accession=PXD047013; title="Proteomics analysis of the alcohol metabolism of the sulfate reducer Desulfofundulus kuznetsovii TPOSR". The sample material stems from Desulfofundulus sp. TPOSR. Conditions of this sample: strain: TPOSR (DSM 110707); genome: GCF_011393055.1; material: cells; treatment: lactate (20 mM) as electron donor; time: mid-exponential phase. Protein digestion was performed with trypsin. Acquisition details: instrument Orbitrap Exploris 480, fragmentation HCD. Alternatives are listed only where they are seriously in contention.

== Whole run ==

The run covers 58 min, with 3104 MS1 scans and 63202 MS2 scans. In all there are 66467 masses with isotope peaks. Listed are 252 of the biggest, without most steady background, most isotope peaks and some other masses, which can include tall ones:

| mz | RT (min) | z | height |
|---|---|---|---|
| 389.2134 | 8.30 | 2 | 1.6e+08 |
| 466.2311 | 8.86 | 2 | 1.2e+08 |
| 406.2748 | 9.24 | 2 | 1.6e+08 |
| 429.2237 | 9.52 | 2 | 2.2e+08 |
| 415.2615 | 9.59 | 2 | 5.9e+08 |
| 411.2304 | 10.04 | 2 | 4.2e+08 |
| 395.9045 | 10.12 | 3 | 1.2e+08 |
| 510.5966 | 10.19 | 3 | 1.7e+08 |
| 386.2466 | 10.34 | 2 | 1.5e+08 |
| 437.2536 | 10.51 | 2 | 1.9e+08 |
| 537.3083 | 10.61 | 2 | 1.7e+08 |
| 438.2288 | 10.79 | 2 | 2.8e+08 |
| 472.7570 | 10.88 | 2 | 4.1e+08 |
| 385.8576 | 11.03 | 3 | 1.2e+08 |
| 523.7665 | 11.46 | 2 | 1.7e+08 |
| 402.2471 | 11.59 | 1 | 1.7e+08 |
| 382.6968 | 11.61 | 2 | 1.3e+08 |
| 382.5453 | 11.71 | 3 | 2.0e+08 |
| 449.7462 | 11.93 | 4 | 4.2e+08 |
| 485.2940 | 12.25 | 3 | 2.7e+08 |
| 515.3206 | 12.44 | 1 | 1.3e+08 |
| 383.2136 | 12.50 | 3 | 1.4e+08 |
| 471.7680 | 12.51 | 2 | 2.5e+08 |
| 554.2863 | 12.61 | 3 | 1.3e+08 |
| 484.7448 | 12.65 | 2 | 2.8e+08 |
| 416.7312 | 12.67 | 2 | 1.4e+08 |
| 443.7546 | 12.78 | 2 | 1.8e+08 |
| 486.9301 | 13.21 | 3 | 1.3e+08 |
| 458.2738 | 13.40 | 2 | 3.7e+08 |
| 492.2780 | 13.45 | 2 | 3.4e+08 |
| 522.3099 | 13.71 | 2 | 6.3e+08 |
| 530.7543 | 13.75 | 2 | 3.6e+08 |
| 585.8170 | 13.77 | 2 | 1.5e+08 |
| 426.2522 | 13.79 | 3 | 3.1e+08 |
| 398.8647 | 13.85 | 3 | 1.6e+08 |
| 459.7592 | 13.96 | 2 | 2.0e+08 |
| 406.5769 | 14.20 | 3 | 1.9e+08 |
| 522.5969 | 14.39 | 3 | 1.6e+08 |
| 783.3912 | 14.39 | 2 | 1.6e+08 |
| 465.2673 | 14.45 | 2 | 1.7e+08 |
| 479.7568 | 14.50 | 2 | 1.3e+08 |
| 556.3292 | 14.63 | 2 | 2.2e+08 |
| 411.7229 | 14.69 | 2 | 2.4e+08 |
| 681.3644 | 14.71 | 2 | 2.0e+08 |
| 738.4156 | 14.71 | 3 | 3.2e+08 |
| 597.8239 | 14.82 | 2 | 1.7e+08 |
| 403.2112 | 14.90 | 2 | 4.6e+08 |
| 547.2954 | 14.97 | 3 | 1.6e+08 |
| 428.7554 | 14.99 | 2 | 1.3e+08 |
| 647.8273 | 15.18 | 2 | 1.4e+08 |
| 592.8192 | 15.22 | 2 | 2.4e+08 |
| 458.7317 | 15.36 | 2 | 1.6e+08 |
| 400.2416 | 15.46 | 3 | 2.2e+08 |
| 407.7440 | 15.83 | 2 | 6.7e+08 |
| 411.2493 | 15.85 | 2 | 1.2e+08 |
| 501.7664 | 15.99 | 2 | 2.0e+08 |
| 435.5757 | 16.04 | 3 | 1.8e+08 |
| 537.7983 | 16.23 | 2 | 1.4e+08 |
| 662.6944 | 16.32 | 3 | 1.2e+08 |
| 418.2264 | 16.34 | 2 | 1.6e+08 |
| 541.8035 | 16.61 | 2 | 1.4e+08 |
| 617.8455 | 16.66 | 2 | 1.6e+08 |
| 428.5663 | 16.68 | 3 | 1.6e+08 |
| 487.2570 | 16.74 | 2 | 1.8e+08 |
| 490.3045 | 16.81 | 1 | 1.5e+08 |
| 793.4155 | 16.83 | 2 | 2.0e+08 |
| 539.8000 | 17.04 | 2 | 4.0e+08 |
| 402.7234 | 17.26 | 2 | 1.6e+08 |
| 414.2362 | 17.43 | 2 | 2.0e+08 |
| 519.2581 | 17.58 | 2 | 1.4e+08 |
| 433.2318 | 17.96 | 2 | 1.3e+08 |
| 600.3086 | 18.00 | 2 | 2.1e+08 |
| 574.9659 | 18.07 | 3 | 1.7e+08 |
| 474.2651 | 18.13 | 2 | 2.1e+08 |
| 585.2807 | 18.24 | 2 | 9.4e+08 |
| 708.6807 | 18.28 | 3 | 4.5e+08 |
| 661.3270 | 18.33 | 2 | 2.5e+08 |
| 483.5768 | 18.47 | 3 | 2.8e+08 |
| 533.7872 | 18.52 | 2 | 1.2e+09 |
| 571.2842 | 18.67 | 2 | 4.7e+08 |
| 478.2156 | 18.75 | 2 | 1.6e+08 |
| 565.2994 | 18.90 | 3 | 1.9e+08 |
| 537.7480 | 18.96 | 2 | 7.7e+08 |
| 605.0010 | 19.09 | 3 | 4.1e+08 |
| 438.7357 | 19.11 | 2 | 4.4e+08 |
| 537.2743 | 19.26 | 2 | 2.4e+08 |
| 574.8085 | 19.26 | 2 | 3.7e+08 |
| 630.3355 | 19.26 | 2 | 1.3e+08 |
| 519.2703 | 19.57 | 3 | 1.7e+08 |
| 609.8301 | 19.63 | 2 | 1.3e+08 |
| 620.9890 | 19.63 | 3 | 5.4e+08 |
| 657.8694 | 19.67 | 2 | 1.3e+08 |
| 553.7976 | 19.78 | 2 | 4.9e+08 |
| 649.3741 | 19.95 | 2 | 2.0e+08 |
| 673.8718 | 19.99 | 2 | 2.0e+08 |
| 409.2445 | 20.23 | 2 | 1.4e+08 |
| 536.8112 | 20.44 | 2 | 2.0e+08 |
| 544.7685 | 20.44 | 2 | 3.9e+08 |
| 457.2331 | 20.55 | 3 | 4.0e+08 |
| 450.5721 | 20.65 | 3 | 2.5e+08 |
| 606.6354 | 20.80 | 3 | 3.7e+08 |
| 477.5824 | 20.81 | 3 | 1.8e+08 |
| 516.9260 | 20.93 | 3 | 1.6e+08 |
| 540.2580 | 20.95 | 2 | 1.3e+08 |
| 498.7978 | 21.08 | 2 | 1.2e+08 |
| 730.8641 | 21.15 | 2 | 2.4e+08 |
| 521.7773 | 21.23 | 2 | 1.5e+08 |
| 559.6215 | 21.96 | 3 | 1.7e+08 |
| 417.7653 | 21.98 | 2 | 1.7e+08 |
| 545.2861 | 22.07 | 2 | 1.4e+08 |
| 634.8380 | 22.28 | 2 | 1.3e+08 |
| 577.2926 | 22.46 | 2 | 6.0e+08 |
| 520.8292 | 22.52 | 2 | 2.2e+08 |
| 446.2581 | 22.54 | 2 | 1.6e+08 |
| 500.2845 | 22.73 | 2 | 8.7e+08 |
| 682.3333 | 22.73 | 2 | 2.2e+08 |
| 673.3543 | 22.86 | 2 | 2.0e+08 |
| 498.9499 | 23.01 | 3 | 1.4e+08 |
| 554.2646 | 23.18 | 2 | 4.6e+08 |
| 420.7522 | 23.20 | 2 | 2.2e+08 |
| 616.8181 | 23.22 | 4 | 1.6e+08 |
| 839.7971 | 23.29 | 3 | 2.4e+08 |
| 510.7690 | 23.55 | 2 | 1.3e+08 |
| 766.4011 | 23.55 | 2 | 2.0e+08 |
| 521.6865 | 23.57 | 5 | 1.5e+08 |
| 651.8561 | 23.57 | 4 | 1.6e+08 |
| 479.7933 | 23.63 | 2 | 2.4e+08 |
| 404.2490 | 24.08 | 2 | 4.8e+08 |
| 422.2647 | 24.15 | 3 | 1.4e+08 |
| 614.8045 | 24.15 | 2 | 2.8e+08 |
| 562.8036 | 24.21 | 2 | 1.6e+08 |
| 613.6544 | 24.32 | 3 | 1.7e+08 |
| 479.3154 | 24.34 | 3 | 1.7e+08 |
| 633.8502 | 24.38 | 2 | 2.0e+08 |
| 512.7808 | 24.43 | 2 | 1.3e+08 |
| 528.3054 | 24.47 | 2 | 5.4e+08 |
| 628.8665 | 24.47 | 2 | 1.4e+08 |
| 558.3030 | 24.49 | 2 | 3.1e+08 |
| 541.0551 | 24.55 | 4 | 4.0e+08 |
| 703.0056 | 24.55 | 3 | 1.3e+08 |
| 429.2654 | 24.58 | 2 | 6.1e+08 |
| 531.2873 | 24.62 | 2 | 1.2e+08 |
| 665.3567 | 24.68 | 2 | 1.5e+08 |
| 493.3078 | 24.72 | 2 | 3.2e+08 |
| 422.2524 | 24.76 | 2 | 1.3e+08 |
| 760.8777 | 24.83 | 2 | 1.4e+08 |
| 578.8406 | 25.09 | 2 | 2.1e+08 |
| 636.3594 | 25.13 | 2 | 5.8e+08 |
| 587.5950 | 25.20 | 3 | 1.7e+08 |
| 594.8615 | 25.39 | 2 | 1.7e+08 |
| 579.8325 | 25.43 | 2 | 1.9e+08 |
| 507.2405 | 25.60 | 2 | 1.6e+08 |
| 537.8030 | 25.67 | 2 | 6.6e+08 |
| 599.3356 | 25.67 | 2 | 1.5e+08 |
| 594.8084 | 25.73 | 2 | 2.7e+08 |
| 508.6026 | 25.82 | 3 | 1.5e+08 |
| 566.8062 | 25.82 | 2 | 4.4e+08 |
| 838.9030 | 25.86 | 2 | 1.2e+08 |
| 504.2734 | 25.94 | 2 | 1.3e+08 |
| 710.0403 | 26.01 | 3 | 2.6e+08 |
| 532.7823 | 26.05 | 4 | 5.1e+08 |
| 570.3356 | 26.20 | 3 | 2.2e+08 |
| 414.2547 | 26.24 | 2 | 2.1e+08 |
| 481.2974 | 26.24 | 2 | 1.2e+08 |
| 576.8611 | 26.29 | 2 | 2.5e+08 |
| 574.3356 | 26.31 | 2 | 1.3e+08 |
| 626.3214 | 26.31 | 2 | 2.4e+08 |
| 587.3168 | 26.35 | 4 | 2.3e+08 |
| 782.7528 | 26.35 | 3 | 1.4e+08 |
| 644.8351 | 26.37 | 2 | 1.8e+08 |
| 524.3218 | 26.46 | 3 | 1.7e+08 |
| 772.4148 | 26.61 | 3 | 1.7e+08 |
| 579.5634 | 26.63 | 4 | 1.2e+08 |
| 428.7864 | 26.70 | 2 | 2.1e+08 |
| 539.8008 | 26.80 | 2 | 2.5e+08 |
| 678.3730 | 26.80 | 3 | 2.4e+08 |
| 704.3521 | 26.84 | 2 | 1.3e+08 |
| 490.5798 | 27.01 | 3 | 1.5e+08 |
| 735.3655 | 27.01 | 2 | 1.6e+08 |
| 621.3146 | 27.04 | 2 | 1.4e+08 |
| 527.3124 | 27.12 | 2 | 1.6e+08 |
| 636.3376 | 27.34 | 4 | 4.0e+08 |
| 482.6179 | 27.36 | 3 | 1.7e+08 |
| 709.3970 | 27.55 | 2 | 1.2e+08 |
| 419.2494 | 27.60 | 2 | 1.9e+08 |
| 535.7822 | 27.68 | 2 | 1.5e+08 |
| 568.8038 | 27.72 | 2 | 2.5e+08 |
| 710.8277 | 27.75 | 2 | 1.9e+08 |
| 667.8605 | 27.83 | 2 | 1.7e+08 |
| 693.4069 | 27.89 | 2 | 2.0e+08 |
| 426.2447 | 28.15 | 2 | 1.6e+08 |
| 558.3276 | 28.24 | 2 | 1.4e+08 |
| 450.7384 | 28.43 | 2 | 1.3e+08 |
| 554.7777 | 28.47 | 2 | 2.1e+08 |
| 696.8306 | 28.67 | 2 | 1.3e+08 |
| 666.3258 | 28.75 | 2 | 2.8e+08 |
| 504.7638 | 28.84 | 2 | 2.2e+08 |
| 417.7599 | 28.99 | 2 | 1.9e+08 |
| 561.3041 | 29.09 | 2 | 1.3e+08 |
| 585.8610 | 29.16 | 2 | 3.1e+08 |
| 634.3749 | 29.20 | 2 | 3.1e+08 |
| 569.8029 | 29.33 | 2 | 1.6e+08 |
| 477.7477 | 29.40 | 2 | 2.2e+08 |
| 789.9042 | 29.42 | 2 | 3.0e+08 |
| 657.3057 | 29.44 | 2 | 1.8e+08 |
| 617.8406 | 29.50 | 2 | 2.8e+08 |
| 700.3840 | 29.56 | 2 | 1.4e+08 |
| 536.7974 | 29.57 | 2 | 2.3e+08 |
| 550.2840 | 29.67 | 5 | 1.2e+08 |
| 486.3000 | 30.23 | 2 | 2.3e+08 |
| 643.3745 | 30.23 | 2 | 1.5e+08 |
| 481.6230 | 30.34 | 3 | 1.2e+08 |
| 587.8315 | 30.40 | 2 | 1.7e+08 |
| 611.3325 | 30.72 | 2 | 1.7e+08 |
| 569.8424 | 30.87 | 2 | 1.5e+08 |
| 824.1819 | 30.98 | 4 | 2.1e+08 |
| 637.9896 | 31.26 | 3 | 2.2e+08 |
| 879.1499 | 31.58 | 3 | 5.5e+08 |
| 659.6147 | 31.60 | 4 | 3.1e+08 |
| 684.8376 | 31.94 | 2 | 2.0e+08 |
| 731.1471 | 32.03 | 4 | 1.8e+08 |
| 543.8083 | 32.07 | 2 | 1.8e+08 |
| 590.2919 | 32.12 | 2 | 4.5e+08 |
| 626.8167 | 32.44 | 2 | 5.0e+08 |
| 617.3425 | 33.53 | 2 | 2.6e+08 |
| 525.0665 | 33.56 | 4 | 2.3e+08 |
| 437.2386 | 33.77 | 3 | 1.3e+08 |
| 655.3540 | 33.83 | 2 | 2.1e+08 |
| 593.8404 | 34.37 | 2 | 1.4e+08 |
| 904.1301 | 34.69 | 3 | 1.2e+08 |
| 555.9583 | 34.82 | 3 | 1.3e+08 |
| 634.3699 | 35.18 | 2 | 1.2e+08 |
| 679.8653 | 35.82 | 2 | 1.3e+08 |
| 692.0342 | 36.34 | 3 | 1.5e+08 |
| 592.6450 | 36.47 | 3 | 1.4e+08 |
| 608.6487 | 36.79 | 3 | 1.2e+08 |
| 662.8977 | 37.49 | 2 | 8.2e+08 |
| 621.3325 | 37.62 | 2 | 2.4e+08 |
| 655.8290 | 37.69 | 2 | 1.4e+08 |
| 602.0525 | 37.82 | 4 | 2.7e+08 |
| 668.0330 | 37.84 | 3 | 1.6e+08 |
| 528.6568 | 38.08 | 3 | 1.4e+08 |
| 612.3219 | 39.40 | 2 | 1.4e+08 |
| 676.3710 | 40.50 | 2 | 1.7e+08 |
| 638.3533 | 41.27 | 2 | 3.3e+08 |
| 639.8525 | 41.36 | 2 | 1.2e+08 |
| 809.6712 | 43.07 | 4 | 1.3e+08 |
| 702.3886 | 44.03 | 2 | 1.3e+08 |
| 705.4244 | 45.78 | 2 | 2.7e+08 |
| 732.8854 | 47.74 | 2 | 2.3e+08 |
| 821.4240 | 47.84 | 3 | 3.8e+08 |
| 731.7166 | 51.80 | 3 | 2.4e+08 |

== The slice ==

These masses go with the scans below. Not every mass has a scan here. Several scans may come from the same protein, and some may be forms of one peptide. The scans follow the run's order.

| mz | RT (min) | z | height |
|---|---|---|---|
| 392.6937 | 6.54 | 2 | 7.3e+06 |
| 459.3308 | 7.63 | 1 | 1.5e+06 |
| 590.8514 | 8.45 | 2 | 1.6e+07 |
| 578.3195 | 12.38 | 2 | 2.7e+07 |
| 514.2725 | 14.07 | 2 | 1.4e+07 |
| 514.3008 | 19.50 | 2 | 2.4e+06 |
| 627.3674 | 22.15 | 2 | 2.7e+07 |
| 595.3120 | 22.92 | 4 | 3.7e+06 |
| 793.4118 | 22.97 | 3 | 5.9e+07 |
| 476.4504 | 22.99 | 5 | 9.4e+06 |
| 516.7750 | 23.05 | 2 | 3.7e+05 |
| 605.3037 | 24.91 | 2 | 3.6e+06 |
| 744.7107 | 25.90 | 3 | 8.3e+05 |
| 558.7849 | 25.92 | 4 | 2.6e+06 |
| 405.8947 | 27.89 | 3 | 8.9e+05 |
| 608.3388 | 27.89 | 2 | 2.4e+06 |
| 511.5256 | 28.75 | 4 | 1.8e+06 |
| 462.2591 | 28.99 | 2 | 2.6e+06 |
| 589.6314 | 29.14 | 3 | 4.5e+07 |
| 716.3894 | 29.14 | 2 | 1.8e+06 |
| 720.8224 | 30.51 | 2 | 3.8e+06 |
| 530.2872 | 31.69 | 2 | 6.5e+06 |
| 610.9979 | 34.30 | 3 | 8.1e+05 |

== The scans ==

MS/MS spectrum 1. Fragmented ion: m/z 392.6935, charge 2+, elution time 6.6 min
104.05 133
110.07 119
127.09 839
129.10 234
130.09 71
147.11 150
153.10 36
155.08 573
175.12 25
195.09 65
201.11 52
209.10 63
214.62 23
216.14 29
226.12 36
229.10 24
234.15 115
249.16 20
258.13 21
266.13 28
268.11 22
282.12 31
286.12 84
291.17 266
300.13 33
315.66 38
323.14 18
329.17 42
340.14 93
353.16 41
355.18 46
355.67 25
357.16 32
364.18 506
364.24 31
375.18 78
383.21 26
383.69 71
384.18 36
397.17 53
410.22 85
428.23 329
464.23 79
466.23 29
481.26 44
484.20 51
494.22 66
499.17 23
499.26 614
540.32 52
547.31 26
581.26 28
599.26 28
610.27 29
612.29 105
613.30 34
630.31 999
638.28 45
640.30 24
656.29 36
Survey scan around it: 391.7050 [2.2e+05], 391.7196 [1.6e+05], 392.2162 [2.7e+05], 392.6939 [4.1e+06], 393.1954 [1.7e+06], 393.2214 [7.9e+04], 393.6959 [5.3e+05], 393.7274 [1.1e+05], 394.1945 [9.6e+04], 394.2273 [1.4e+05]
Proposed sequence: GPMAHGSK
Certainty: high, 99%
From: Large ribosomal subunit protein uL3 (rplC, A0A1M6G7L0, Desulfofundulus thermosubterraneus)
Ion assignments:
147.11 → y1
234.15 → y2
291.17 → y3
428.23 → y4
214.62 → y4 2+
499.26 → y5
630.31 → y6
315.66 → y6 2+
364.18 → y7 2+
155.08 → b2
286.12 → b3
357.16 → b4
494.22 → b5
638.28 → b7
129.10 → y1-H2O
130.09 → y1-NH3
216.14 → y2-H2O
410.22 → y4-H2O
481.26 → y5-H2O
355.18 → y7-H2O 2+
268.11 → b3-H2O
127.09 → a2
258.13 → a3
329.17 → a4
466.23 → a5
383.69 → precursor-H2O 2+
384.18 → precursor-NH3 2+
195.09 → int HG
201.11 → int PM-CO
209.10 → int AH
229.10 → int PM
266.13 → int AHG
282.12 → int HGS
340.14 → int MAH
353.16 → int AHGS
397.17 → int MAHG
104.05 → M immonium
110.07 → H immonium

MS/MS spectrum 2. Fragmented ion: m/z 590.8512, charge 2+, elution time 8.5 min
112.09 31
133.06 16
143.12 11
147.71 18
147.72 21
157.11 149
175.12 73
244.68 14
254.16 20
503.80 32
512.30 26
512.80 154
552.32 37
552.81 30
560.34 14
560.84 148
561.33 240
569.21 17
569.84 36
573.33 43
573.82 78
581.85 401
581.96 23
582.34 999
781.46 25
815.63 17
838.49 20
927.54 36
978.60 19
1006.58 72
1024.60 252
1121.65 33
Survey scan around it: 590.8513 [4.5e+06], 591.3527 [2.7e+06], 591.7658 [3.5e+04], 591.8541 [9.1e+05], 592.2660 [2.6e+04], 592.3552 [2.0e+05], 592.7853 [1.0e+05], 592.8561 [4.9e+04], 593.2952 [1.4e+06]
Proposed sequence: RPGSLGAK(+14.02)GPAR
Certainty: very low, 30%
Could also be: another sequence or form (medium, 70%)
From: Large ribosomal subunit protein uL3 (rplC, A0A1M6G7L0, Desulfofundulus thermosubterraneus), if the peptide is right
Ion assignments:
175.12 → y1
927.54 → y10
1024.60 → y11
512.80 → y11 2+
254.16 → b2
781.46 → b8
838.49 → b9
1006.58 → b11
503.80 → b11 2+
157.11 → y1-H2O
581.85 → precursor-H2O 2+
582.34 → precursor-NH3 2+
112.09 → R-NH3 immonium

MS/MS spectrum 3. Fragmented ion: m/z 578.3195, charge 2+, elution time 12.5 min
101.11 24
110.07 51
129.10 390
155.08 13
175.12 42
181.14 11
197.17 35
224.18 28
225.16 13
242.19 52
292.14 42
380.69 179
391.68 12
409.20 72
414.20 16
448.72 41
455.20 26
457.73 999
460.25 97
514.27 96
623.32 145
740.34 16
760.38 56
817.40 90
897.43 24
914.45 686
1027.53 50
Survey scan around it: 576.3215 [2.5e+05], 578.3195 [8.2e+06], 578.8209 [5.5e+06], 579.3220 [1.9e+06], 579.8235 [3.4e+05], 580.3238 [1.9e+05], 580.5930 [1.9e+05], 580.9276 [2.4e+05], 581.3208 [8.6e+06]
Proposed sequence: KLPGHYGVER
Certainty: high, 99%
From: Large ribosomal subunit protein uL3 (rplC, A0A1M6G7L0, Desulfofundulus thermosubterraneus)
Ion assignments:
175.12 → y1
460.25 → y4
623.32 → y5
760.38 → y6
380.69 → y6 2+
817.40 → y7
409.20 → y7 2+
914.45 → y8
457.73 → y8 2+
1027.53 → y9
514.27 → y9 2+
242.19 → b2
897.43 → y8-NH3
448.72 → y8-H2O 2+
224.18 → b2-H2O
225.16 → b2-NH3
101.11 → a1
155.08 → int PG
292.14 → int PGH
455.20 → int PGHY
110.07 → H immonium

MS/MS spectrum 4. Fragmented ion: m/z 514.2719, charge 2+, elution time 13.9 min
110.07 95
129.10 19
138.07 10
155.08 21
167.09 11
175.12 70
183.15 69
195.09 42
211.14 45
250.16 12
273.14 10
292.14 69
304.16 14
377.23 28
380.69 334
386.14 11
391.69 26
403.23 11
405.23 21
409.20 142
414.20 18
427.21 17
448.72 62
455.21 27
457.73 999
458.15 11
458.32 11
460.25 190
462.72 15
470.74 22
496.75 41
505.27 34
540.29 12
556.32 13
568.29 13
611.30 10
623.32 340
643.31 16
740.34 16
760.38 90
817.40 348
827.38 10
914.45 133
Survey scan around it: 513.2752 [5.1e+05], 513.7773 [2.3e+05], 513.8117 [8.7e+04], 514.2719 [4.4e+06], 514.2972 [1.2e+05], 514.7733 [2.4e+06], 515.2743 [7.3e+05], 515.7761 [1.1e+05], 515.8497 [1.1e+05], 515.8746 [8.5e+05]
Relative to scan 3, this peptide measures about 128.10 Da lighter. Recurring here: that scan's y4, y5, y6, y6 2+, y7, y7 2+, y8 and y8 2+.
Proposed sequence: LPGHYGVER
Certainty: high, 99%
From: Large ribosomal subunit protein uL3 (rplC, A0A1M6G7L0, Desulfofundulus thermosubterraneus)
Ion assignments:
175.12 → y1
304.16 → y2
403.23 → y3
460.25 → y4
623.32 → y5
760.38 → y6
380.69 → y6 2+
817.40 → y7
409.20 → y7 2+
914.45 → y8
457.73 → y8 2+
211.14 → b2
405.23 → b4
568.29 → b5
427.21 → b8 2+
448.72 → y8-H2O 2+
250.16 → b3-H2O
183.15 → a2
377.23 → a4
540.29 → a5
505.27 → precursor-H2O 2+
155.08 → int PG
167.09 → int GH-CO
195.09 → int GH
292.14 → int PGH
455.21 → int PGHY
110.07 → H immonium

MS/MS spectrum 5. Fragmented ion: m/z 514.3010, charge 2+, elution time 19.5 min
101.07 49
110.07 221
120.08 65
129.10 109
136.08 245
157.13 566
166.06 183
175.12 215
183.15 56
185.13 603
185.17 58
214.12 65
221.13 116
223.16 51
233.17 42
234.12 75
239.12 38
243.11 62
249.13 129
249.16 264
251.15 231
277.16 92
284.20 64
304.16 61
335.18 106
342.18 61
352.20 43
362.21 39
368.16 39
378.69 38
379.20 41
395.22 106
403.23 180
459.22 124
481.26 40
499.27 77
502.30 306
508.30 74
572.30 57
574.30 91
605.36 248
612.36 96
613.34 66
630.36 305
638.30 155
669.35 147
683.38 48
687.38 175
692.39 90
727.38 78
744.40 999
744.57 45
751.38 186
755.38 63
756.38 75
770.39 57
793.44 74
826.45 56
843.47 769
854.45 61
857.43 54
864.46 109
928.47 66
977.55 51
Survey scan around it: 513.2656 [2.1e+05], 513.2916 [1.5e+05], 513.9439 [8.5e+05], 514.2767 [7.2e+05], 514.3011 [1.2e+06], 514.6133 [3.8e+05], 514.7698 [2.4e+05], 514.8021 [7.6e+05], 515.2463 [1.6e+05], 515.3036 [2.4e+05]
Proposed sequence: ALVNQVVER
Certainty: high, 99%
From: histidine kinase (SAMN02745219_00699, A0A1M6CJY3, Desulfofundulus thermosubterraneus)
Ion assignments:
175.12 → y1
304.16 → y2
403.23 → y3
502.30 → y4
630.36 → y5
744.40 → y6
843.47 → y7
185.13 → b2
284.20 → b3
613.34 → y5-NH3
727.38 → y6-NH3
826.45 → y7-NH3
157.13 → a2
214.12 → int VN
243.11 → int NQ
342.18 → int VNQ
101.07 → Q immonium
Another precursor seems to contribute: IHTFIATSPIHM(+15.99)R [z=3] - b2 251.15, b3 352.20, y3 459.22, b4 499.27, y4 572.30, b5 612.36, y5 669.35, y6 756.38, y7 857.43, y8 928.47

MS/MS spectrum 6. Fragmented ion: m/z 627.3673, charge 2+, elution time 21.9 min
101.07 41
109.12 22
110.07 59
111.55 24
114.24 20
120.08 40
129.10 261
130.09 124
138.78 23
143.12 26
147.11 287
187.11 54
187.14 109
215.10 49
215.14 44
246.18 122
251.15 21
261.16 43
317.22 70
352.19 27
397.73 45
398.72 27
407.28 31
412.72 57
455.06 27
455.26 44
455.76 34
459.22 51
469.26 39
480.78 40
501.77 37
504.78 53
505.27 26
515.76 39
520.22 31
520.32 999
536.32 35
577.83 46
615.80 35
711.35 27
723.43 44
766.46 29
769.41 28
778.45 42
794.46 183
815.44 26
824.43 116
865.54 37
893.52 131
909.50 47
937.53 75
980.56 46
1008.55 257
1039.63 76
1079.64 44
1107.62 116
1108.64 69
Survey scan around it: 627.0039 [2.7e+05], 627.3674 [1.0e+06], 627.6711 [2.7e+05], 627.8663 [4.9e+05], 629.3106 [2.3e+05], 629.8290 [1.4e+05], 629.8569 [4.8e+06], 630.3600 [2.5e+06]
Proposed sequence: VDPERNLLAVK
Certainty: high, 99%
From: Large ribosomal subunit protein uL3 (rplC, A0A1M6G7L0, Desulfofundulus thermosubterraneus)
Ion assignments:
147.11 → y1
246.18 → y2
317.22 → y3
407.28 → y7 2+
1039.63 → y9
520.32 → y9 2+
577.83 → y10 2+
215.10 → b2
711.35 → b6
824.43 → b7
412.72 → b7 2+
937.53 → b8
469.26 → b8 2+
1008.55 → b9
504.78 → b9 2+
1107.62 → b10
129.10 → y1-H2O
130.09 → y1-NH3
187.11 → a2
980.56 → a9

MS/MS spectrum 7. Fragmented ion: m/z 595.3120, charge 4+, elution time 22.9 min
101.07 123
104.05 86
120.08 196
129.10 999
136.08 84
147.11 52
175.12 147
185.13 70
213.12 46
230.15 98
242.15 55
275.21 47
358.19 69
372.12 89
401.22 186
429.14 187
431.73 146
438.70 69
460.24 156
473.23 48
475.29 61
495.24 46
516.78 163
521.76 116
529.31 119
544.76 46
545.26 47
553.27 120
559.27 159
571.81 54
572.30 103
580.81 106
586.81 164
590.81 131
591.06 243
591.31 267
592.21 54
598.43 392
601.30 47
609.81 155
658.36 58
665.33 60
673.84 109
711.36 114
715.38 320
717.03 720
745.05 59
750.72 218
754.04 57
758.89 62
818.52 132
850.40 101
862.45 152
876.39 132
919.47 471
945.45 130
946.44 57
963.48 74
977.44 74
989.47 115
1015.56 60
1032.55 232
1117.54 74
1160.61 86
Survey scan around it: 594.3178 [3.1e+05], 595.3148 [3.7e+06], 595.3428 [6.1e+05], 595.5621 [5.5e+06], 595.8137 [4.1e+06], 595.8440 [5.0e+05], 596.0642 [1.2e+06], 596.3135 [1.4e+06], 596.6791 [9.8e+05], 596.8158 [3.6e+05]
Proposed sequence: KTPERDGYSAIQLGFGEKPER
Certainty: high, 99%
From: Large ribosomal subunit protein uL3 (rplC, A0A1M6G7L0, Desulfofundulus thermosubterraneus)
Ion assignments:
175.12 → y1
401.22 → y3
529.31 → y4
658.36 → y5
715.38 → y6
358.19 → y6 2+
862.45 → y7
431.73 → y7 2+
919.47 → y8
460.24 → y8 2+
1032.55 → y9
516.78 → y9 2+
1160.61 → y10
580.81 → y10 2+
717.03 → y19 3+
750.72 → y20 3+
230.15 → b2
553.27 → b10 2+
609.81 → b11 2+
673.84 → b12 2+
758.89 → b14 2+
571.81 → y10-H2O 2+
572.30 → y10-NH3 2+
213.12 → b2-NH3
544.76 → b10-NH3 2+
601.30 → b11-NH3 2+
665.33 → b12-NH3 2+
590.81 → precursor-H2O 4+
591.06 → precursor-NH3 4+
185.13 → int AI
242.15 → int IQ
101.07 → Q immonium
120.08 → F immonium
136.08 → Y immonium
545.26 → b10-NH3 2+ isotope
591.31 → precursor-NH3 4+ isotope

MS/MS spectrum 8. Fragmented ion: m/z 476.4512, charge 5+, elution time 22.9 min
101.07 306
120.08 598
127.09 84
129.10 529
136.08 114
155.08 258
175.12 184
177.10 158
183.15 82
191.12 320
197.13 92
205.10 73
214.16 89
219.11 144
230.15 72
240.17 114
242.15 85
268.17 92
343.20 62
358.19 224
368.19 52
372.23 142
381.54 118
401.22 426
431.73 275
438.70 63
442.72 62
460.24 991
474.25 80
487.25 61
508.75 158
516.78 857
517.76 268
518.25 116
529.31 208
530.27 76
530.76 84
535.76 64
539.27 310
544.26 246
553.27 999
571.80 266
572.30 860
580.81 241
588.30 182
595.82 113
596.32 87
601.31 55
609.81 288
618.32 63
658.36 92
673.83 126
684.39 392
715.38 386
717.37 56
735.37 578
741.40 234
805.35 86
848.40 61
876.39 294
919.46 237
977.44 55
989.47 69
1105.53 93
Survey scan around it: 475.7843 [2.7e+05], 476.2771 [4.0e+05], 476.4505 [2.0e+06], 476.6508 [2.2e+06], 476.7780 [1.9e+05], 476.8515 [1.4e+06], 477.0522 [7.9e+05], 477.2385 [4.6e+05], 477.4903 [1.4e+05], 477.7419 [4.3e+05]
Same neutral mass as scan 7, at another charge and at about the same time. Recurring here: that scan's y5, y6, y6 2+, y7 2+, y8, y8 2+, y9 2+ and y10 2+.
Proposed sequence: KTPERDGYSAIQLGFGEKPER
Certainty: high, 99%
From: Large ribosomal subunit protein uL3 (rplC, A0A1M6G7L0, Desulfofundulus thermosubterraneus)
Ion assignments:
175.12 → y1
401.22 → y3
529.31 → y4
658.36 → y5
715.38 → y6
358.19 → y6 2+
431.73 → y7 2+
919.46 → y8
460.24 → y8 2+
516.78 → y9 2+
580.81 → y10 2+
230.15 → b2
1105.53 → b10
553.27 → b10 2+
609.81 → b11 2+
735.37 → b20 3+
571.80 → y10-H2O 2+
572.30 → y10-NH3 2+
508.75 → b9-H2O 2+
544.26 → b10-H2O 2+
177.10 → int GF-CO
205.10 → int GF
214.16 → int IQ-CO
242.15 → int IQ
101.07 → Q immonium
120.08 → F immonium
136.08 → Y immonium

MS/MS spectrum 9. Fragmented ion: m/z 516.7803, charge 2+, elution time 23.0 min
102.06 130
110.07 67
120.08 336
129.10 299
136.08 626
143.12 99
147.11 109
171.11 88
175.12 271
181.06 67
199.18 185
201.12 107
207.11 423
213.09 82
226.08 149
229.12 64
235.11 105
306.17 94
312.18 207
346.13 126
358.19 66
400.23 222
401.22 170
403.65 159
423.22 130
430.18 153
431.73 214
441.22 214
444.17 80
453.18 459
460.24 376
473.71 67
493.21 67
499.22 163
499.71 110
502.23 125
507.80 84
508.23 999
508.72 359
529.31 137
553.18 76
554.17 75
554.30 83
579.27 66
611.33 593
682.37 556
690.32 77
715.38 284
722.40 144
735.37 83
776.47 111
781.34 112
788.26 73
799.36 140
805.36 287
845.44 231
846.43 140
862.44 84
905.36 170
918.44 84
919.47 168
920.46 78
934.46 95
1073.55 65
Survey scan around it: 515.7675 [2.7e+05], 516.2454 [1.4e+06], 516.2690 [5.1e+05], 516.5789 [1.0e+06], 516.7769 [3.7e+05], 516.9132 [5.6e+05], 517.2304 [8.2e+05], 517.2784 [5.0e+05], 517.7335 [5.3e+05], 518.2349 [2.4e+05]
Relative to scan 7, this peptide measures about 1345.67 Da lighter. Shared peaks include that scan's y3, y4, y6, y6 2+, y7, y7 2+, y8 and y8 2+.
Proposed sequence: LGFGEKPER
Certainty: high, 99%
From: Large ribosomal subunit protein uL3 (rplC, A0A1M6G7L0, Desulfofundulus thermosubterraneus)
Ion assignments:
175.12 → y1
401.22 → y3
529.31 → y4
715.38 → y6
358.19 → y6 2+
862.44 → y7
431.73 → y7 2+
919.47 → y8
460.24 → y8 2+
171.11 → b2
143.12 → a2
102.06 → E immonium
120.08 → F immonium

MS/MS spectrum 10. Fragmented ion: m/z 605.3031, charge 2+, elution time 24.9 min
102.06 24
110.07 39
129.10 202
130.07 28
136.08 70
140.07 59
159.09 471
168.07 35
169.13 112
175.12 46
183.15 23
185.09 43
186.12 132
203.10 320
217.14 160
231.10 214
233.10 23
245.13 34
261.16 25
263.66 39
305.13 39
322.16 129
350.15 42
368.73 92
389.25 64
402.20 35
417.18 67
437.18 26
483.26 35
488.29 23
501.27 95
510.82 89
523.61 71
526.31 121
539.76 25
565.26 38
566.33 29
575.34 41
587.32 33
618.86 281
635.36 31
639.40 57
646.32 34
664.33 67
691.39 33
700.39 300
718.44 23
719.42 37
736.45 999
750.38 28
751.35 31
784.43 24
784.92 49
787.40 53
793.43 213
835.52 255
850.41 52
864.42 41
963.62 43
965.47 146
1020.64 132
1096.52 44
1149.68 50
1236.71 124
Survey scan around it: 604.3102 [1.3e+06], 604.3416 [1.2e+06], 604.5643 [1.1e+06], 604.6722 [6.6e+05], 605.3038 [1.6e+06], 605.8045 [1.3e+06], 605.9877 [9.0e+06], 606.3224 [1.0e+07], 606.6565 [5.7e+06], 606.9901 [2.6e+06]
Proposed sequence: IMTNDFNLNK
Certainty: fairly high, 90%
From: Uncharacterized conserved protein YacL, contains PIN and TRAM domains (SAMN02745219_01604, A0A1M6G2T1, Desulfofundulus thermosubterraneus)
Ion assignments:
261.16 → y2
488.29 → y4
635.36 → y5
750.38 → y6
864.42 → y7
965.47 → y8
1096.52 → y9
245.13 → b2
129.10 → y1-H2O
539.76 → y9-H2O 2+
217.14 → a2
Another precursor seems to contribute: TEWYSEGKVPLHTLR [z=3] - y1 175.12, b2 231.10, y3 389.25, b3 417.18, y4 526.31, y5 639.40, y6 736.45, y7 835.52, y9 1020.64, y10 1149.68, y11 1236.71

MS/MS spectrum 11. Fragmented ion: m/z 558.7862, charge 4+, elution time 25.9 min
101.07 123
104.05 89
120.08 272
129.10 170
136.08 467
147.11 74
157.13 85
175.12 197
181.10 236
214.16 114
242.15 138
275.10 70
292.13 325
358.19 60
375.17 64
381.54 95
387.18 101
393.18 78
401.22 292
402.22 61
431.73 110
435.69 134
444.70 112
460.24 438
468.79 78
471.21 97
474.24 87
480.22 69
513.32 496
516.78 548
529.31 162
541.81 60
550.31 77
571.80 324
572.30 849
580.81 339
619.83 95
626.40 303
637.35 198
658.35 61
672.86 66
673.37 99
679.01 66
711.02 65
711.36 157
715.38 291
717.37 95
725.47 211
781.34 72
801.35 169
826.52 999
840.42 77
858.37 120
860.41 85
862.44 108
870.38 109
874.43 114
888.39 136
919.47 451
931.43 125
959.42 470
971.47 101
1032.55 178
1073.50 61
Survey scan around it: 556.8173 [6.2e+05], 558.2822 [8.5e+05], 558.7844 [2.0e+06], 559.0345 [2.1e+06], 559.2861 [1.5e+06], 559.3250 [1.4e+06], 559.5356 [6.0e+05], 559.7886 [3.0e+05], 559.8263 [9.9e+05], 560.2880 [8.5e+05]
Compared with scan 7, the neutral mass is about 146.10 Da lighter. Shared peaks include that scan's y6 2+, y7, y7 2+, y8, y8 2+, y9, y9 2+ and y10 2+. Moved by the same mass, divided by the ion's charge: that scan's b10 2+ to 480.22 (b9 2+ here).
Proposed sequence: T(-18.01)PERDGYSAIQLGFGEKPER
Certainty: medium, 75%
Could also be: TPERD(-18.01)GYSAIQLGFGEKPER (very low, 5%); TPE(-18.01)RDGYSAIQLGFGEKPER (very low, 5%)
The doubt is over which residue is modified.
From: Large ribosomal subunit protein uL3 (rplC, A0A1M6G7L0, Desulfofundulus thermosubterraneus)
Ion assignments, assuming the first:
175.12 → y1
401.22 → y3
529.31 → y4
658.35 → y5
715.38 → y6
358.19 → y6 2+
862.44 → y7
431.73 → y7 2+
919.47 → y8
460.24 → y8 2+
1032.55 → y9
516.78 → y9 2+
580.81 → y10 2+
637.35 → y11 2+
181.10 → b2
801.35 → b7
888.39 → b8
444.70 → b8 2+
959.42 → b9
480.22 → b9 2+
571.80 → y10-H2O 2+
572.30 → y10-NH3 2+
292.13 → b3-H2O
870.38 → b8-H2O
435.69 → b8-H2O 2+
471.21 → b9-H2O 2+
931.43 → a9
214.16 → int IQ-CO
242.15 → int IQ
101.07 → Q immonium
120.08 → F immonium
136.08 → Y immonium

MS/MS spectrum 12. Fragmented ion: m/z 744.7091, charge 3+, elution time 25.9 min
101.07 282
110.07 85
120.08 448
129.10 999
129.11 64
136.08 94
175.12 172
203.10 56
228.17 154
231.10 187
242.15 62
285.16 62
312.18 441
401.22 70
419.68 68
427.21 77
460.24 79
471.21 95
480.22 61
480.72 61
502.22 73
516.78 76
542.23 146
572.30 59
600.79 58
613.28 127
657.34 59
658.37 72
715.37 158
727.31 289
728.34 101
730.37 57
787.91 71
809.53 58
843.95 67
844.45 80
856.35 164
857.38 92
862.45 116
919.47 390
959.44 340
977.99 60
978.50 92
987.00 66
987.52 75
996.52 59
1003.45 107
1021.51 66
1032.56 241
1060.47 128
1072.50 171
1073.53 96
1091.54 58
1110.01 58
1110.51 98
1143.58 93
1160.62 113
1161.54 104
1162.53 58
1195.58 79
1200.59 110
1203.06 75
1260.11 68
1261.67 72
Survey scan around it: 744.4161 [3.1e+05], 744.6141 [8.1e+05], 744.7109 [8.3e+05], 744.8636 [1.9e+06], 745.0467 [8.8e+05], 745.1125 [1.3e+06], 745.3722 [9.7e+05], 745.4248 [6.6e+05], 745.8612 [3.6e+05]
Proposed sequence: T(-18.01)PERDGYSAIQLGFGEKPER
Certainty: very low, 10%
Could also be: TPERD(-18.01)GYSAIQLGFGEKPER (very low, 10%); TPERDGYS(-18.01)AIQLGFGEKPER (very low, 10%); TPE(-18.01)RDGYSAIQLGFGEKPER (very low, 5%); another sequence or form (medium, 65%)
The doubt is over which residue is modified.
From: Large ribosomal subunit protein uL3 (rplC, A0A1M6G7L0, Desulfofundulus thermosubterraneus), if the peptide is right
Ion assignments, assuming the first:
175.12 → y1
401.22 → y3
658.37 → y5
715.37 → y6
862.45 → y7
919.47 → y8
460.24 → y8 2+
1032.56 → y9
516.78 → y9 2+
1160.62 → y10
959.44 → b9
480.22 → b9 2+
1072.50 → b10
1200.59 → b11
600.79 → b11 2+
657.34 → b12 2+
844.45 → y7-H2O
1143.58 → y10-NH3
572.30 → y10-NH3 2+
471.21 → b9-H2O 2+
101.07 → Q immonium
120.08 → F immonium
129.11 → R immonium
136.08 → Y immonium

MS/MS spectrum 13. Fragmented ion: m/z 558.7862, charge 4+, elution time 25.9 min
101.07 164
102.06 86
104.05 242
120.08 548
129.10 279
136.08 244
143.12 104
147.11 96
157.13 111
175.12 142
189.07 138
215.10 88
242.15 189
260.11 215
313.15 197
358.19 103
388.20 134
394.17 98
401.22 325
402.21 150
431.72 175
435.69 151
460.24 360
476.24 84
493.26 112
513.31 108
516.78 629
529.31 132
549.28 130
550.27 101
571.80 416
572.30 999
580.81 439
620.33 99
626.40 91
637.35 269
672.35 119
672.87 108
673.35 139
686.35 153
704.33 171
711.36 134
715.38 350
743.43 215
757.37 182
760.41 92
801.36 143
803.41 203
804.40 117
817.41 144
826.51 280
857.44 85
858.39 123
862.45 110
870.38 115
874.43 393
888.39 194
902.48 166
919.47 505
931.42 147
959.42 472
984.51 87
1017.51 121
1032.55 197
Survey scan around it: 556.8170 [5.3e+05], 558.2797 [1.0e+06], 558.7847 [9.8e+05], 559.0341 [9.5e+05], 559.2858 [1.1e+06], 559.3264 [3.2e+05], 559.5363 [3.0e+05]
Proposed sequence: TPERD(-18.01)GYSAIQLGFGEKPER
Certainty: low, 45%
Could also be: TPE(-18.01)RDGYSAIQLGFGEKPER (very low, 25%); T(-18.01)PERDGYSAIQLGFGEKPER (very low, 5%); TPERDGYS(-18.01)AIQLGFGEKPER (very low, 5%); another sequence or form (very low, 20%)
The doubt is over which residue is modified.
From: Large ribosomal subunit protein uL3 (rplC, A0A1M6G7L0, Desulfofundulus thermosubterraneus)
Ion assignments, assuming the first:
175.12 → y1
401.22 → y3
529.31 → y4
715.38 → y6
358.19 → y6 2+
862.45 → y7
431.72 → y7 2+
919.47 → y8
460.24 → y8 2+
1032.55 → y9
516.78 → y9 2+
580.81 → y10 2+
637.35 → y11 2+
672.87 → y12 2+
1017.51 → y18 2+
801.36 → b7
888.39 → b8
959.42 → b9
571.80 → y10-H2O 2+
572.30 → y10-NH3 2+
817.41 → y15-H2O 2+
870.38 → b8-H2O
435.69 → b8-H2O 2+
242.15 → int IQ
101.07 → Q immonium
102.06 → E immonium
120.08 → F immonium
136.08 → Y immonium

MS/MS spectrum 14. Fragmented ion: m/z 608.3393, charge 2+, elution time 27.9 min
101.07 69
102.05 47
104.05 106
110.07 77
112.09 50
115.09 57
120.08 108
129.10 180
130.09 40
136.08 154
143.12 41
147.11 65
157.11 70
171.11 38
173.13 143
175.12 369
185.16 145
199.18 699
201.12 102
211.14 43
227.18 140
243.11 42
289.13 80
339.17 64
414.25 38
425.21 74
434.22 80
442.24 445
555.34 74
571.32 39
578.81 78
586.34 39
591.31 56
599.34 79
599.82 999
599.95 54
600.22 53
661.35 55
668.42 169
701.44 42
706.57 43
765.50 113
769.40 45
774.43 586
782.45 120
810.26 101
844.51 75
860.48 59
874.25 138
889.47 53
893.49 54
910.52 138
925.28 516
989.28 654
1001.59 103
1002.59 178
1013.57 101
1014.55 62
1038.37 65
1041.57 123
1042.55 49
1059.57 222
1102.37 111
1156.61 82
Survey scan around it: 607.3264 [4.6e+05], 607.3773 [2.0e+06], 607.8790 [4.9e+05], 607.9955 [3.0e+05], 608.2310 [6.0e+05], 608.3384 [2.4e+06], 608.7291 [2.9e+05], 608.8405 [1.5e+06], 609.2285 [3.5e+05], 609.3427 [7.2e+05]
Proposed sequence: RGLDILNQMR
Certainty: high, 99%
From: Uncharacterized conserved protein YacL, contains PIN and TRAM domains (SAMN02745219_01604, A0A1M6G2T1, Desulfofundulus thermosubterraneus)
Ion assignments:
175.12 → y1
434.22 → y3
661.35 → y5
774.43 → y6
889.47 → y7
1059.57 → y9
442.24 → b4
555.34 → b5
668.42 → b6
782.45 → b7
910.52 → b8
1041.57 → b9
157.11 → y1-H2O
289.13 → y2-NH3
1042.55 → y9-NH3
425.21 → b4-NH3
893.49 → b8-NH3
414.25 → a4
1013.57 → a9
599.34 → precursor-H2O 2+
599.82 → precursor-NH3 2+
143.12 → int GL-CO
171.11 → int GL
199.18 → int IL-CO
227.18 → int IL
243.11 → int NQ
101.07 → Q immonium
104.05 → M immonium
112.09 → R-NH3 immonium

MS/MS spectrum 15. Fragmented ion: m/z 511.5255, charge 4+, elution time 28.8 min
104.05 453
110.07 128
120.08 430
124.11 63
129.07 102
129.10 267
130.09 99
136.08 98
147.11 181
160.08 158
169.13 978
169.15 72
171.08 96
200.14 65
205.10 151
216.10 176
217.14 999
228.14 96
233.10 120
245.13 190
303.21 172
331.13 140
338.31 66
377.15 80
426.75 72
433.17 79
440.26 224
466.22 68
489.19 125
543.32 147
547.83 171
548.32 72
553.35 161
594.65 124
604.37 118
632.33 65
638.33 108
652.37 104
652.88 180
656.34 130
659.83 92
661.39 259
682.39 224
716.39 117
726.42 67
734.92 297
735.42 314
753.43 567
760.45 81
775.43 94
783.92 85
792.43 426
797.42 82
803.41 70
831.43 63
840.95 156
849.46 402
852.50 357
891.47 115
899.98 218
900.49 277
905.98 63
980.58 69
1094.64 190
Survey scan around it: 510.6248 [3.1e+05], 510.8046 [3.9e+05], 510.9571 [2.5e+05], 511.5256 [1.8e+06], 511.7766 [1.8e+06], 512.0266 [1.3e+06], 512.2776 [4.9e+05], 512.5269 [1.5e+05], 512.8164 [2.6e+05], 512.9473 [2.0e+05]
Proposed sequence: IMTNDFNLNKVAELHGVK
Certainty: high, 99%
From: Uncharacterized conserved protein YacL, contains PIN and TRAM domains (SAMN02745219_01604, A0A1M6G2T1, Desulfofundulus thermosubterraneus)
Ion assignments:
147.11 → y1
303.21 → y3
440.26 → y4
553.35 → y5
682.39 → y6
228.14 → y6 3+
753.43 → y7
852.50 → y8
426.75 → y8 2+
980.58 → y9
1094.64 → y10
547.83 → y10 2+
604.37 → y11 2+
661.39 → y12 2+
734.92 → y13 2+
792.43 → y14 2+
849.46 → y15 2+
899.98 → y16 2+
245.13 → b2
129.10 → y1-H2O
130.09 → y1-NH3
735.42 → y7-H2O
652.37 → y12-H2O 2+
652.88 → y12-NH3 2+
726.42 → y13-NH3 2+
783.92 → y14-NH3 2+
840.95 → y15-NH3 2+
891.47 → y16-NH3 2+
217.14 → a2
205.10 → int MT-CO
216.10 → int TN
233.10 → int MT
331.13 → int TND
377.15 → int NDF
104.05 → M immonium
110.07 → H immonium
120.08 → F immonium
900.49 → y16 2+ isotope

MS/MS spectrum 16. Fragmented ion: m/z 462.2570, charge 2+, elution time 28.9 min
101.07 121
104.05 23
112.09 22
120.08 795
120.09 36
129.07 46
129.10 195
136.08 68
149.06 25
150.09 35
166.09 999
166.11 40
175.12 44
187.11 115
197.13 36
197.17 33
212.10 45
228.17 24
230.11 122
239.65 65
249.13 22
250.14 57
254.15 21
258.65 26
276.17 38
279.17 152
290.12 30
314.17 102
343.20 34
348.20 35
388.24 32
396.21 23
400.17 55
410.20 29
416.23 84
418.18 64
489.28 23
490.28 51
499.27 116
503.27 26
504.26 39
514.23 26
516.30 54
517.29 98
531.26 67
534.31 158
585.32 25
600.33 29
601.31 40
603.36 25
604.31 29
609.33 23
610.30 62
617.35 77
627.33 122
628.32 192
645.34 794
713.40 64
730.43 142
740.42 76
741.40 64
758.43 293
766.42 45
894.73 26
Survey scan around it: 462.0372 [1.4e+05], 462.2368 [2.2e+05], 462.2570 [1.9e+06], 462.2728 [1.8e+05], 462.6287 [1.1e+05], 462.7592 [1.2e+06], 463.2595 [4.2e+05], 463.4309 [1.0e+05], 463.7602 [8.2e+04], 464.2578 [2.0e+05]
Proposed sequence: KVGMTQIF
Certainty: high, 98%
From: Large ribosomal subunit protein uL3 (rplC, A0A1M6G7L0, Desulfofundulus thermosubterraneus)
Ion assignments:
166.09 → y1
279.17 → y2
228.17 → b2
416.23 → b4
517.29 → b5
645.34 → b6
758.43 → b7
499.27 → b5-H2O
250.14 → b5-H2O 2+
627.33 → b6-H2O
628.32 → b6-NH3
314.17 → b6-H2O 2+
740.42 → b7-H2O
741.40 → b7-NH3
388.24 → a4
489.28 → a5
617.35 → a6
730.43 → a7
212.10 → int TQ-H2O
230.11 → int TQ
290.12 → int GMT
343.20 → int TQI
418.18 → int GMTQ
101.07 → Q immonium
104.05 → M immonium
120.08 → F immonium

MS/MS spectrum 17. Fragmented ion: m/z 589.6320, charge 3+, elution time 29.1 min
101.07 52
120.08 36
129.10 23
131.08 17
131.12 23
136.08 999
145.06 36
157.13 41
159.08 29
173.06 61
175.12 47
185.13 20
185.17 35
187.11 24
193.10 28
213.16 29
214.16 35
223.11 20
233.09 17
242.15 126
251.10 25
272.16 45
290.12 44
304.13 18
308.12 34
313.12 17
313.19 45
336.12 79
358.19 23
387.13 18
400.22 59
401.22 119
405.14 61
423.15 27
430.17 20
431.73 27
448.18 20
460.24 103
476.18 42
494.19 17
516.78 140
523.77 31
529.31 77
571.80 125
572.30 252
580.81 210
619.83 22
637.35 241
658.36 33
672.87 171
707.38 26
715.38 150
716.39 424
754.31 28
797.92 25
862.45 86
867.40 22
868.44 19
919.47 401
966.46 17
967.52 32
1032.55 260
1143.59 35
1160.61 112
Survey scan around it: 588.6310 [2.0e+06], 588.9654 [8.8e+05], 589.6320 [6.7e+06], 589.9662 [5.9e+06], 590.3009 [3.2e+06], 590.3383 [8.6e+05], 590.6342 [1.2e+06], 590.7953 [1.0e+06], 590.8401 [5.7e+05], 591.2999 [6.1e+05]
Relative to scan 7, this peptide measures about 611.34 Da lighter. Recurring here: that scan's y7, y7 2+, y8, y8 2+, y9, y9 2+, y10 and y10 2+.
Proposed sequence: DGYSAIQLGFGEKPER
Certainty: high, 99%
From: Large ribosomal subunit protein uL3 (rplC, A0A1M6G7L0, Desulfofundulus thermosubterraneus)
Ion assignments:
175.12 → y1
401.22 → y3
529.31 → y4
658.36 → y5
715.38 → y6
358.19 → y6 2+
862.45 → y7
431.73 → y7 2+
919.47 → y8
460.24 → y8 2+
1032.55 → y9
516.78 → y9 2+
1160.61 → y10
580.81 → y10 2+
637.35 → y11 2+
672.87 → y12 2+
716.39 → y13 2+
797.92 → y14 2+
173.06 → b2
336.12 → b3
423.15 → b4
494.19 → b5
1143.59 → y10-NH3
571.80 → y10-H2O 2+
572.30 → y10-NH3 2+
707.38 → y13-H2O 2+
405.14 → b4-H2O
476.18 → b5-H2O
145.06 → a2
308.12 → a3
131.08 → int SA-CO
157.13 → int AI-CO
159.08 → int SA
185.13 → int AI
214.16 → int IQ-CO
223.11 → int YS-CO
233.09 → int YS-H2O
242.15 → int IQ
251.10 → int YS
272.16 → int SAI
313.19 → int AIQ
400.22 → int SAIQ
101.07 → Q immonium
120.08 → F immonium
136.08 → Y immonium

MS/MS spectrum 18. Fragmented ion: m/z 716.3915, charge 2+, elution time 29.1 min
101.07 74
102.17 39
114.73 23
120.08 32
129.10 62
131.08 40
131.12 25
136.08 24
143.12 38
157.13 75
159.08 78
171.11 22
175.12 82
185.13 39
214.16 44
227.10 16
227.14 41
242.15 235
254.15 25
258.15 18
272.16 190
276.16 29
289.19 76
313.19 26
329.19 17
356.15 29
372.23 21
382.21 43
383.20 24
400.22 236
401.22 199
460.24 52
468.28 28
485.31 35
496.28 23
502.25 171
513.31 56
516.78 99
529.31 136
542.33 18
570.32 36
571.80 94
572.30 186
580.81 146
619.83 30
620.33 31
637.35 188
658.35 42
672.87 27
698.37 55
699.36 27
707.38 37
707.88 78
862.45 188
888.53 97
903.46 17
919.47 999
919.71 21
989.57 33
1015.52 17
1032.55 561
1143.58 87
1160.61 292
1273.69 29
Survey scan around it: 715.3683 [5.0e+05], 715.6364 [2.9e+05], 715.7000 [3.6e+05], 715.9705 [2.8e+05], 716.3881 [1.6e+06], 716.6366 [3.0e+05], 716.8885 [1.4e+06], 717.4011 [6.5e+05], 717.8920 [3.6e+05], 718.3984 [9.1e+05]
Compared with scan 17, the neutral mass is about 335.11 Da lighter. The two peak together, so the shorter may have broken off the longer in the ion source. The peaks in common include scan 17's y8, y8 2+, y9, y9 2+, y10, y10 2+, y11 2+ and y12 2+.
Proposed sequence: SAIQLGFGEKPER
Certainty: fairly high, 90%
From: Large ribosomal subunit protein uL3 (rplC, A0A1M6G7L0, Desulfofundulus thermosubterraneus)
Ion assignments:
175.12 → y1
401.22 → y3
529.31 → y4
658.35 → y5
862.45 → y7
919.47 → y8
460.24 → y8 2+
1032.55 → y9
516.78 → y9 2+
1160.61 → y10
580.81 → y10 2+
1273.69 → y11
637.35 → y11 2+
672.87 → y12 2+
159.08 → b2
272.16 → b3
400.22 → b4
513.31 → b5
903.46 → b9
1015.52 → y9-NH3
1143.58 → y10-NH3
571.80 → y10-H2O 2+
572.30 → y10-NH3 2+
254.15 → b3-H2O
382.21 → b4-H2O
496.28 → b5-NH3
131.08 → a2
372.23 → a4
485.31 → a5
707.38 → precursor-H2O 2+
707.88 → precursor-NH3 2+
143.12 → int LG-CO
157.13 → int AI-CO
171.11 → int LG
185.13 → int AI
214.16 → int IQ-CO
227.10 → int PE
242.15 → int IQ
258.15 → int EK
313.19 → int AIQ
101.07 → Q immonium
120.08 → F immonium

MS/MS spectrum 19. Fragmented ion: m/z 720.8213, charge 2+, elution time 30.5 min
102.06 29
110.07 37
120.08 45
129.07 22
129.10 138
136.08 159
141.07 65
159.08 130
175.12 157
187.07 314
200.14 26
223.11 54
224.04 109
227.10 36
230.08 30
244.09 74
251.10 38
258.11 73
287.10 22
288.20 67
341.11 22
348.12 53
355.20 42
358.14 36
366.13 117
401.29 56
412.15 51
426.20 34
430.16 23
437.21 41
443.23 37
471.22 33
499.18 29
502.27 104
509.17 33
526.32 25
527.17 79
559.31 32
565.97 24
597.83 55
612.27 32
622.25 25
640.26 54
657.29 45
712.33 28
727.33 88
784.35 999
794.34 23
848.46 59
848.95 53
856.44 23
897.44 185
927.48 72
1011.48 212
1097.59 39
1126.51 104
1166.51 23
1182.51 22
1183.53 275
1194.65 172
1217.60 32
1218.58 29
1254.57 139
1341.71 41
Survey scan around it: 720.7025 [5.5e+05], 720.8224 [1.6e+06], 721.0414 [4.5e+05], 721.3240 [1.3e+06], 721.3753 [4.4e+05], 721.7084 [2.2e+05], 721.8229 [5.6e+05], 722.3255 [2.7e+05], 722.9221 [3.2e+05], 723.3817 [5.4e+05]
Proposed sequence: GEGGGLAAM(+15.99)M(+15.99)PFDR
Certainty: low, 50%
Could also be: another sequence or form (low, 50%)
From: histidine kinase (SAMN02745219_00699, A0A1M6CJY3, Desulfofundulus thermosubterraneus), if the peptide is right
Ion assignments:
175.12 → y1
1254.57 → y12
187.07 → b2
244.09 → b3
358.14 → b5
471.22 → b6
159.08 → a2
443.23 → a6
102.06 → E immonium
120.08 → F immonium

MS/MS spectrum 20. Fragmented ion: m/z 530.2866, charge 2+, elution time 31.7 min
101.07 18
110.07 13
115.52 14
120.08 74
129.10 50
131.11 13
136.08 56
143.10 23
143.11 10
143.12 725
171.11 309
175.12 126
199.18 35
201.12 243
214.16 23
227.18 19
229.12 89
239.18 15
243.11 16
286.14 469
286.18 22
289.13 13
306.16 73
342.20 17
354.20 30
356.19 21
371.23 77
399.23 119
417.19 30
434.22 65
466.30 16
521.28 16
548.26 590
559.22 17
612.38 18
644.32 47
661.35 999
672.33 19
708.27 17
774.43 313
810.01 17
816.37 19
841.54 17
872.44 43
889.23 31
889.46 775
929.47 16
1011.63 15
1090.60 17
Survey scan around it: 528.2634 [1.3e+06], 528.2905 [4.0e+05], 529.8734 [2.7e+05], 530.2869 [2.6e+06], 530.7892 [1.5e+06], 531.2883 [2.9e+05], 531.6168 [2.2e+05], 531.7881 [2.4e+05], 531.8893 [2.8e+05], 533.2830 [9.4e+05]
Against scan 14, the neutral mass is about 156.11 Da lighter. The peaks in common include that scan's y1, y3, y5, y6 and y7. Moved by the same mass: that scan's b4 to 286.14 (b3 here), b5 to 399.23 (b4 here).
Proposed sequence: GLDILNQMR
Certainty: high, 99%
From: Uncharacterized conserved protein YacL, contains PIN and TRAM domains (SAMN02745219_01604, A0A1M6G2T1, Desulfofundulus thermosubterraneus)
Ion assignments:
175.12 → y1
306.16 → y2
434.22 → y3
548.26 → y4
661.35 → y5
774.43 → y6
889.46 → y7
171.11 → b2
286.14 → b3
399.23 → b4
289.13 → y2-NH3
417.19 → y3-NH3
644.32 → y5-NH3
872.44 → y7-NH3
143.12 → a2
371.23 → a4
521.28 → precursor-H2O 2+
199.18 → int IL-CO
201.12 → int LD-CO
227.18 → int IL
229.12 → int LD
243.11 → int NQ
342.20 → int LDI
356.19 → int LNQ
101.07 → Q immonium

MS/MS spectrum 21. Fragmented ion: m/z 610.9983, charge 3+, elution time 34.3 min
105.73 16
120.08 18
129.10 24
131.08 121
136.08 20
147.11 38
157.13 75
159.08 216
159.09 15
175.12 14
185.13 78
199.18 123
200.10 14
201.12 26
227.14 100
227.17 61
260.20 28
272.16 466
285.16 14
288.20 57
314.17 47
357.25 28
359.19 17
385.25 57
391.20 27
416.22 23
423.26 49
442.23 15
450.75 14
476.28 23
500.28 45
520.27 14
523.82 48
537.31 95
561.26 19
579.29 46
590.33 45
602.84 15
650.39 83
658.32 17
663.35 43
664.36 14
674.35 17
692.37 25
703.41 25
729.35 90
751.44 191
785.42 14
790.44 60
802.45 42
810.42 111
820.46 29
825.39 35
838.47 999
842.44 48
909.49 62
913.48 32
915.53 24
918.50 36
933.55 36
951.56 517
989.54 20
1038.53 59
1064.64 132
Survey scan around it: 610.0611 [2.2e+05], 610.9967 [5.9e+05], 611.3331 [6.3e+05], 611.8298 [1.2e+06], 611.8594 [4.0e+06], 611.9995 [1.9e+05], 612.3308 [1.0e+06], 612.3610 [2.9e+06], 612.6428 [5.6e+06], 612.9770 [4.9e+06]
Proposed sequence: SRDEIGALAQSLNTLSR
Certainty: fairly high, 90%
From: histidine kinase (SAMN02745219_00699, A0A1M6CJY3, Desulfofundulus thermosubterraneus)
Ion assignments:
175.12 → y1
476.28 → y4
590.33 → y5
703.41 → y6
790.44 → y7
918.50 → y8
989.54 → y9
658.32 → b6
729.35 → b7
842.44 → b8
913.48 → b9
785.42 → b15 2+
450.75 → y8-H2O 2+
Another precursor seems to contribute: ALEVFYPDIR [z=2] - b2 185.13, y2 288.20, b3 314.17, y4 500.28, y5 663.35, y6 810.42, y7 909.49, y8 1038.53

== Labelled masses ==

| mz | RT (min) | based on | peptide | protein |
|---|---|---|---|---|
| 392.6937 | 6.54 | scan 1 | GPMAHGSK | rplC |
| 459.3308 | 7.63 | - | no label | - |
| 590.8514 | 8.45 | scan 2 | RPGSLGAK(+14.02)GPAR (only a guess) | rplC, if the peptide is right |
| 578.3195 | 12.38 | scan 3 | KLPGHYGVER | rplC |
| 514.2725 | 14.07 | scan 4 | LPGHYGVER | rplC |
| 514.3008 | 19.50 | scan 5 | ALVNQVVER | histidine kinase (A0A1M6CJY3) |
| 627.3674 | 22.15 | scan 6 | VDPERNLLAVK | rplC |
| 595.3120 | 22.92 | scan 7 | KTPERDGYSAIQLGFGEKPER | rplC |
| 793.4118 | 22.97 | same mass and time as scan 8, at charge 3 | KTPERDGYSAIQLGFGEKPER | rplC |
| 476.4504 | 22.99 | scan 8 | KTPERDGYSAIQLGFGEKPER | rplC |
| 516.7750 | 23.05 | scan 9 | LGFGEKPER | rplC |
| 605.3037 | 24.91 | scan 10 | IMTNDFNLNK | Uncharacterized conserved protein YacL, contains PIN and TRAM domains (A0A1M6G2T1) |
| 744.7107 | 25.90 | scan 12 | T(-18.01)PERDGYSAIQLGFGEKPER (only a guess) | rplC, if the peptide is right |
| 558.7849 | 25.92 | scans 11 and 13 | T(-18.01)PERDGYSAIQLGFGEKPER (site uncertain) | rplC |
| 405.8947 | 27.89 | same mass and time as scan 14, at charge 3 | RGLDILNQMR | Uncharacterized conserved protein YacL, contains PIN and TRAM domains (A0A1M6G2T1) |
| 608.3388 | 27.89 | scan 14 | RGLDILNQMR | Uncharacterized conserved protein YacL, contains PIN and TRAM domains (A0A1M6G2T1) |
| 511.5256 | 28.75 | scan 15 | IMTNDFNLNKVAELHGVK | Uncharacterized conserved protein YacL, contains PIN and TRAM domains (A0A1M6G2T1) |
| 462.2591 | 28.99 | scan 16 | KVGMTQIF | rplC |
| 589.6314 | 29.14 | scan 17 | DGYSAIQLGFGEKPER | rplC |
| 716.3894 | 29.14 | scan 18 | SAIQLGFGEKPER | rplC |
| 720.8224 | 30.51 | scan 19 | GEGGGLAAM(+15.99)M(+15.99)PFDR (uncertain) | histidine kinase (A0A1M6CJY3), if the peptide is right |
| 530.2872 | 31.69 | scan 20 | GLDILNQMR | Uncharacterized conserved protein YacL, contains PIN and TRAM domains (A0A1M6G2T1) |
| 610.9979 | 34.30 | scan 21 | SRDEIGALAQSLNTLSR | histidine kinase (A0A1M6CJY3) |

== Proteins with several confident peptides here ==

- Scans 1, 3, 4, 6, 7, 8, 9, 11, 13, 16, 17 and 18: 10 peptides of Large ribosomal subunit protein uL3 (rplC, A0A1M6G7L0, Desulfofundulus thermosubterraneus). These scans cover residues 9-16, 39-59, 131-138, 159-168 and 179-189 of its 209 residues. Scans 2 and 12 may belong here too.
- Scans 5 and 21: 2 peptides of histidine kinase (SAMN02745219_00699, A0A1M6CJY3, Desulfofundulus thermosubterraneus). These scans cover residues 282-298 and 393-401 of its 541 residues. Scan 19 may belong here too.
- Scans 10, 14, 15 and 20: 4 peptides of Uncharacterized conserved protein YacL, contains PIN and TRAM domains (SAMN02745219_01604, A0A1M6G2T1, Desulfofundulus thermosubterraneus). These scans cover residues 218-227 and 264-281 of its 379 residues.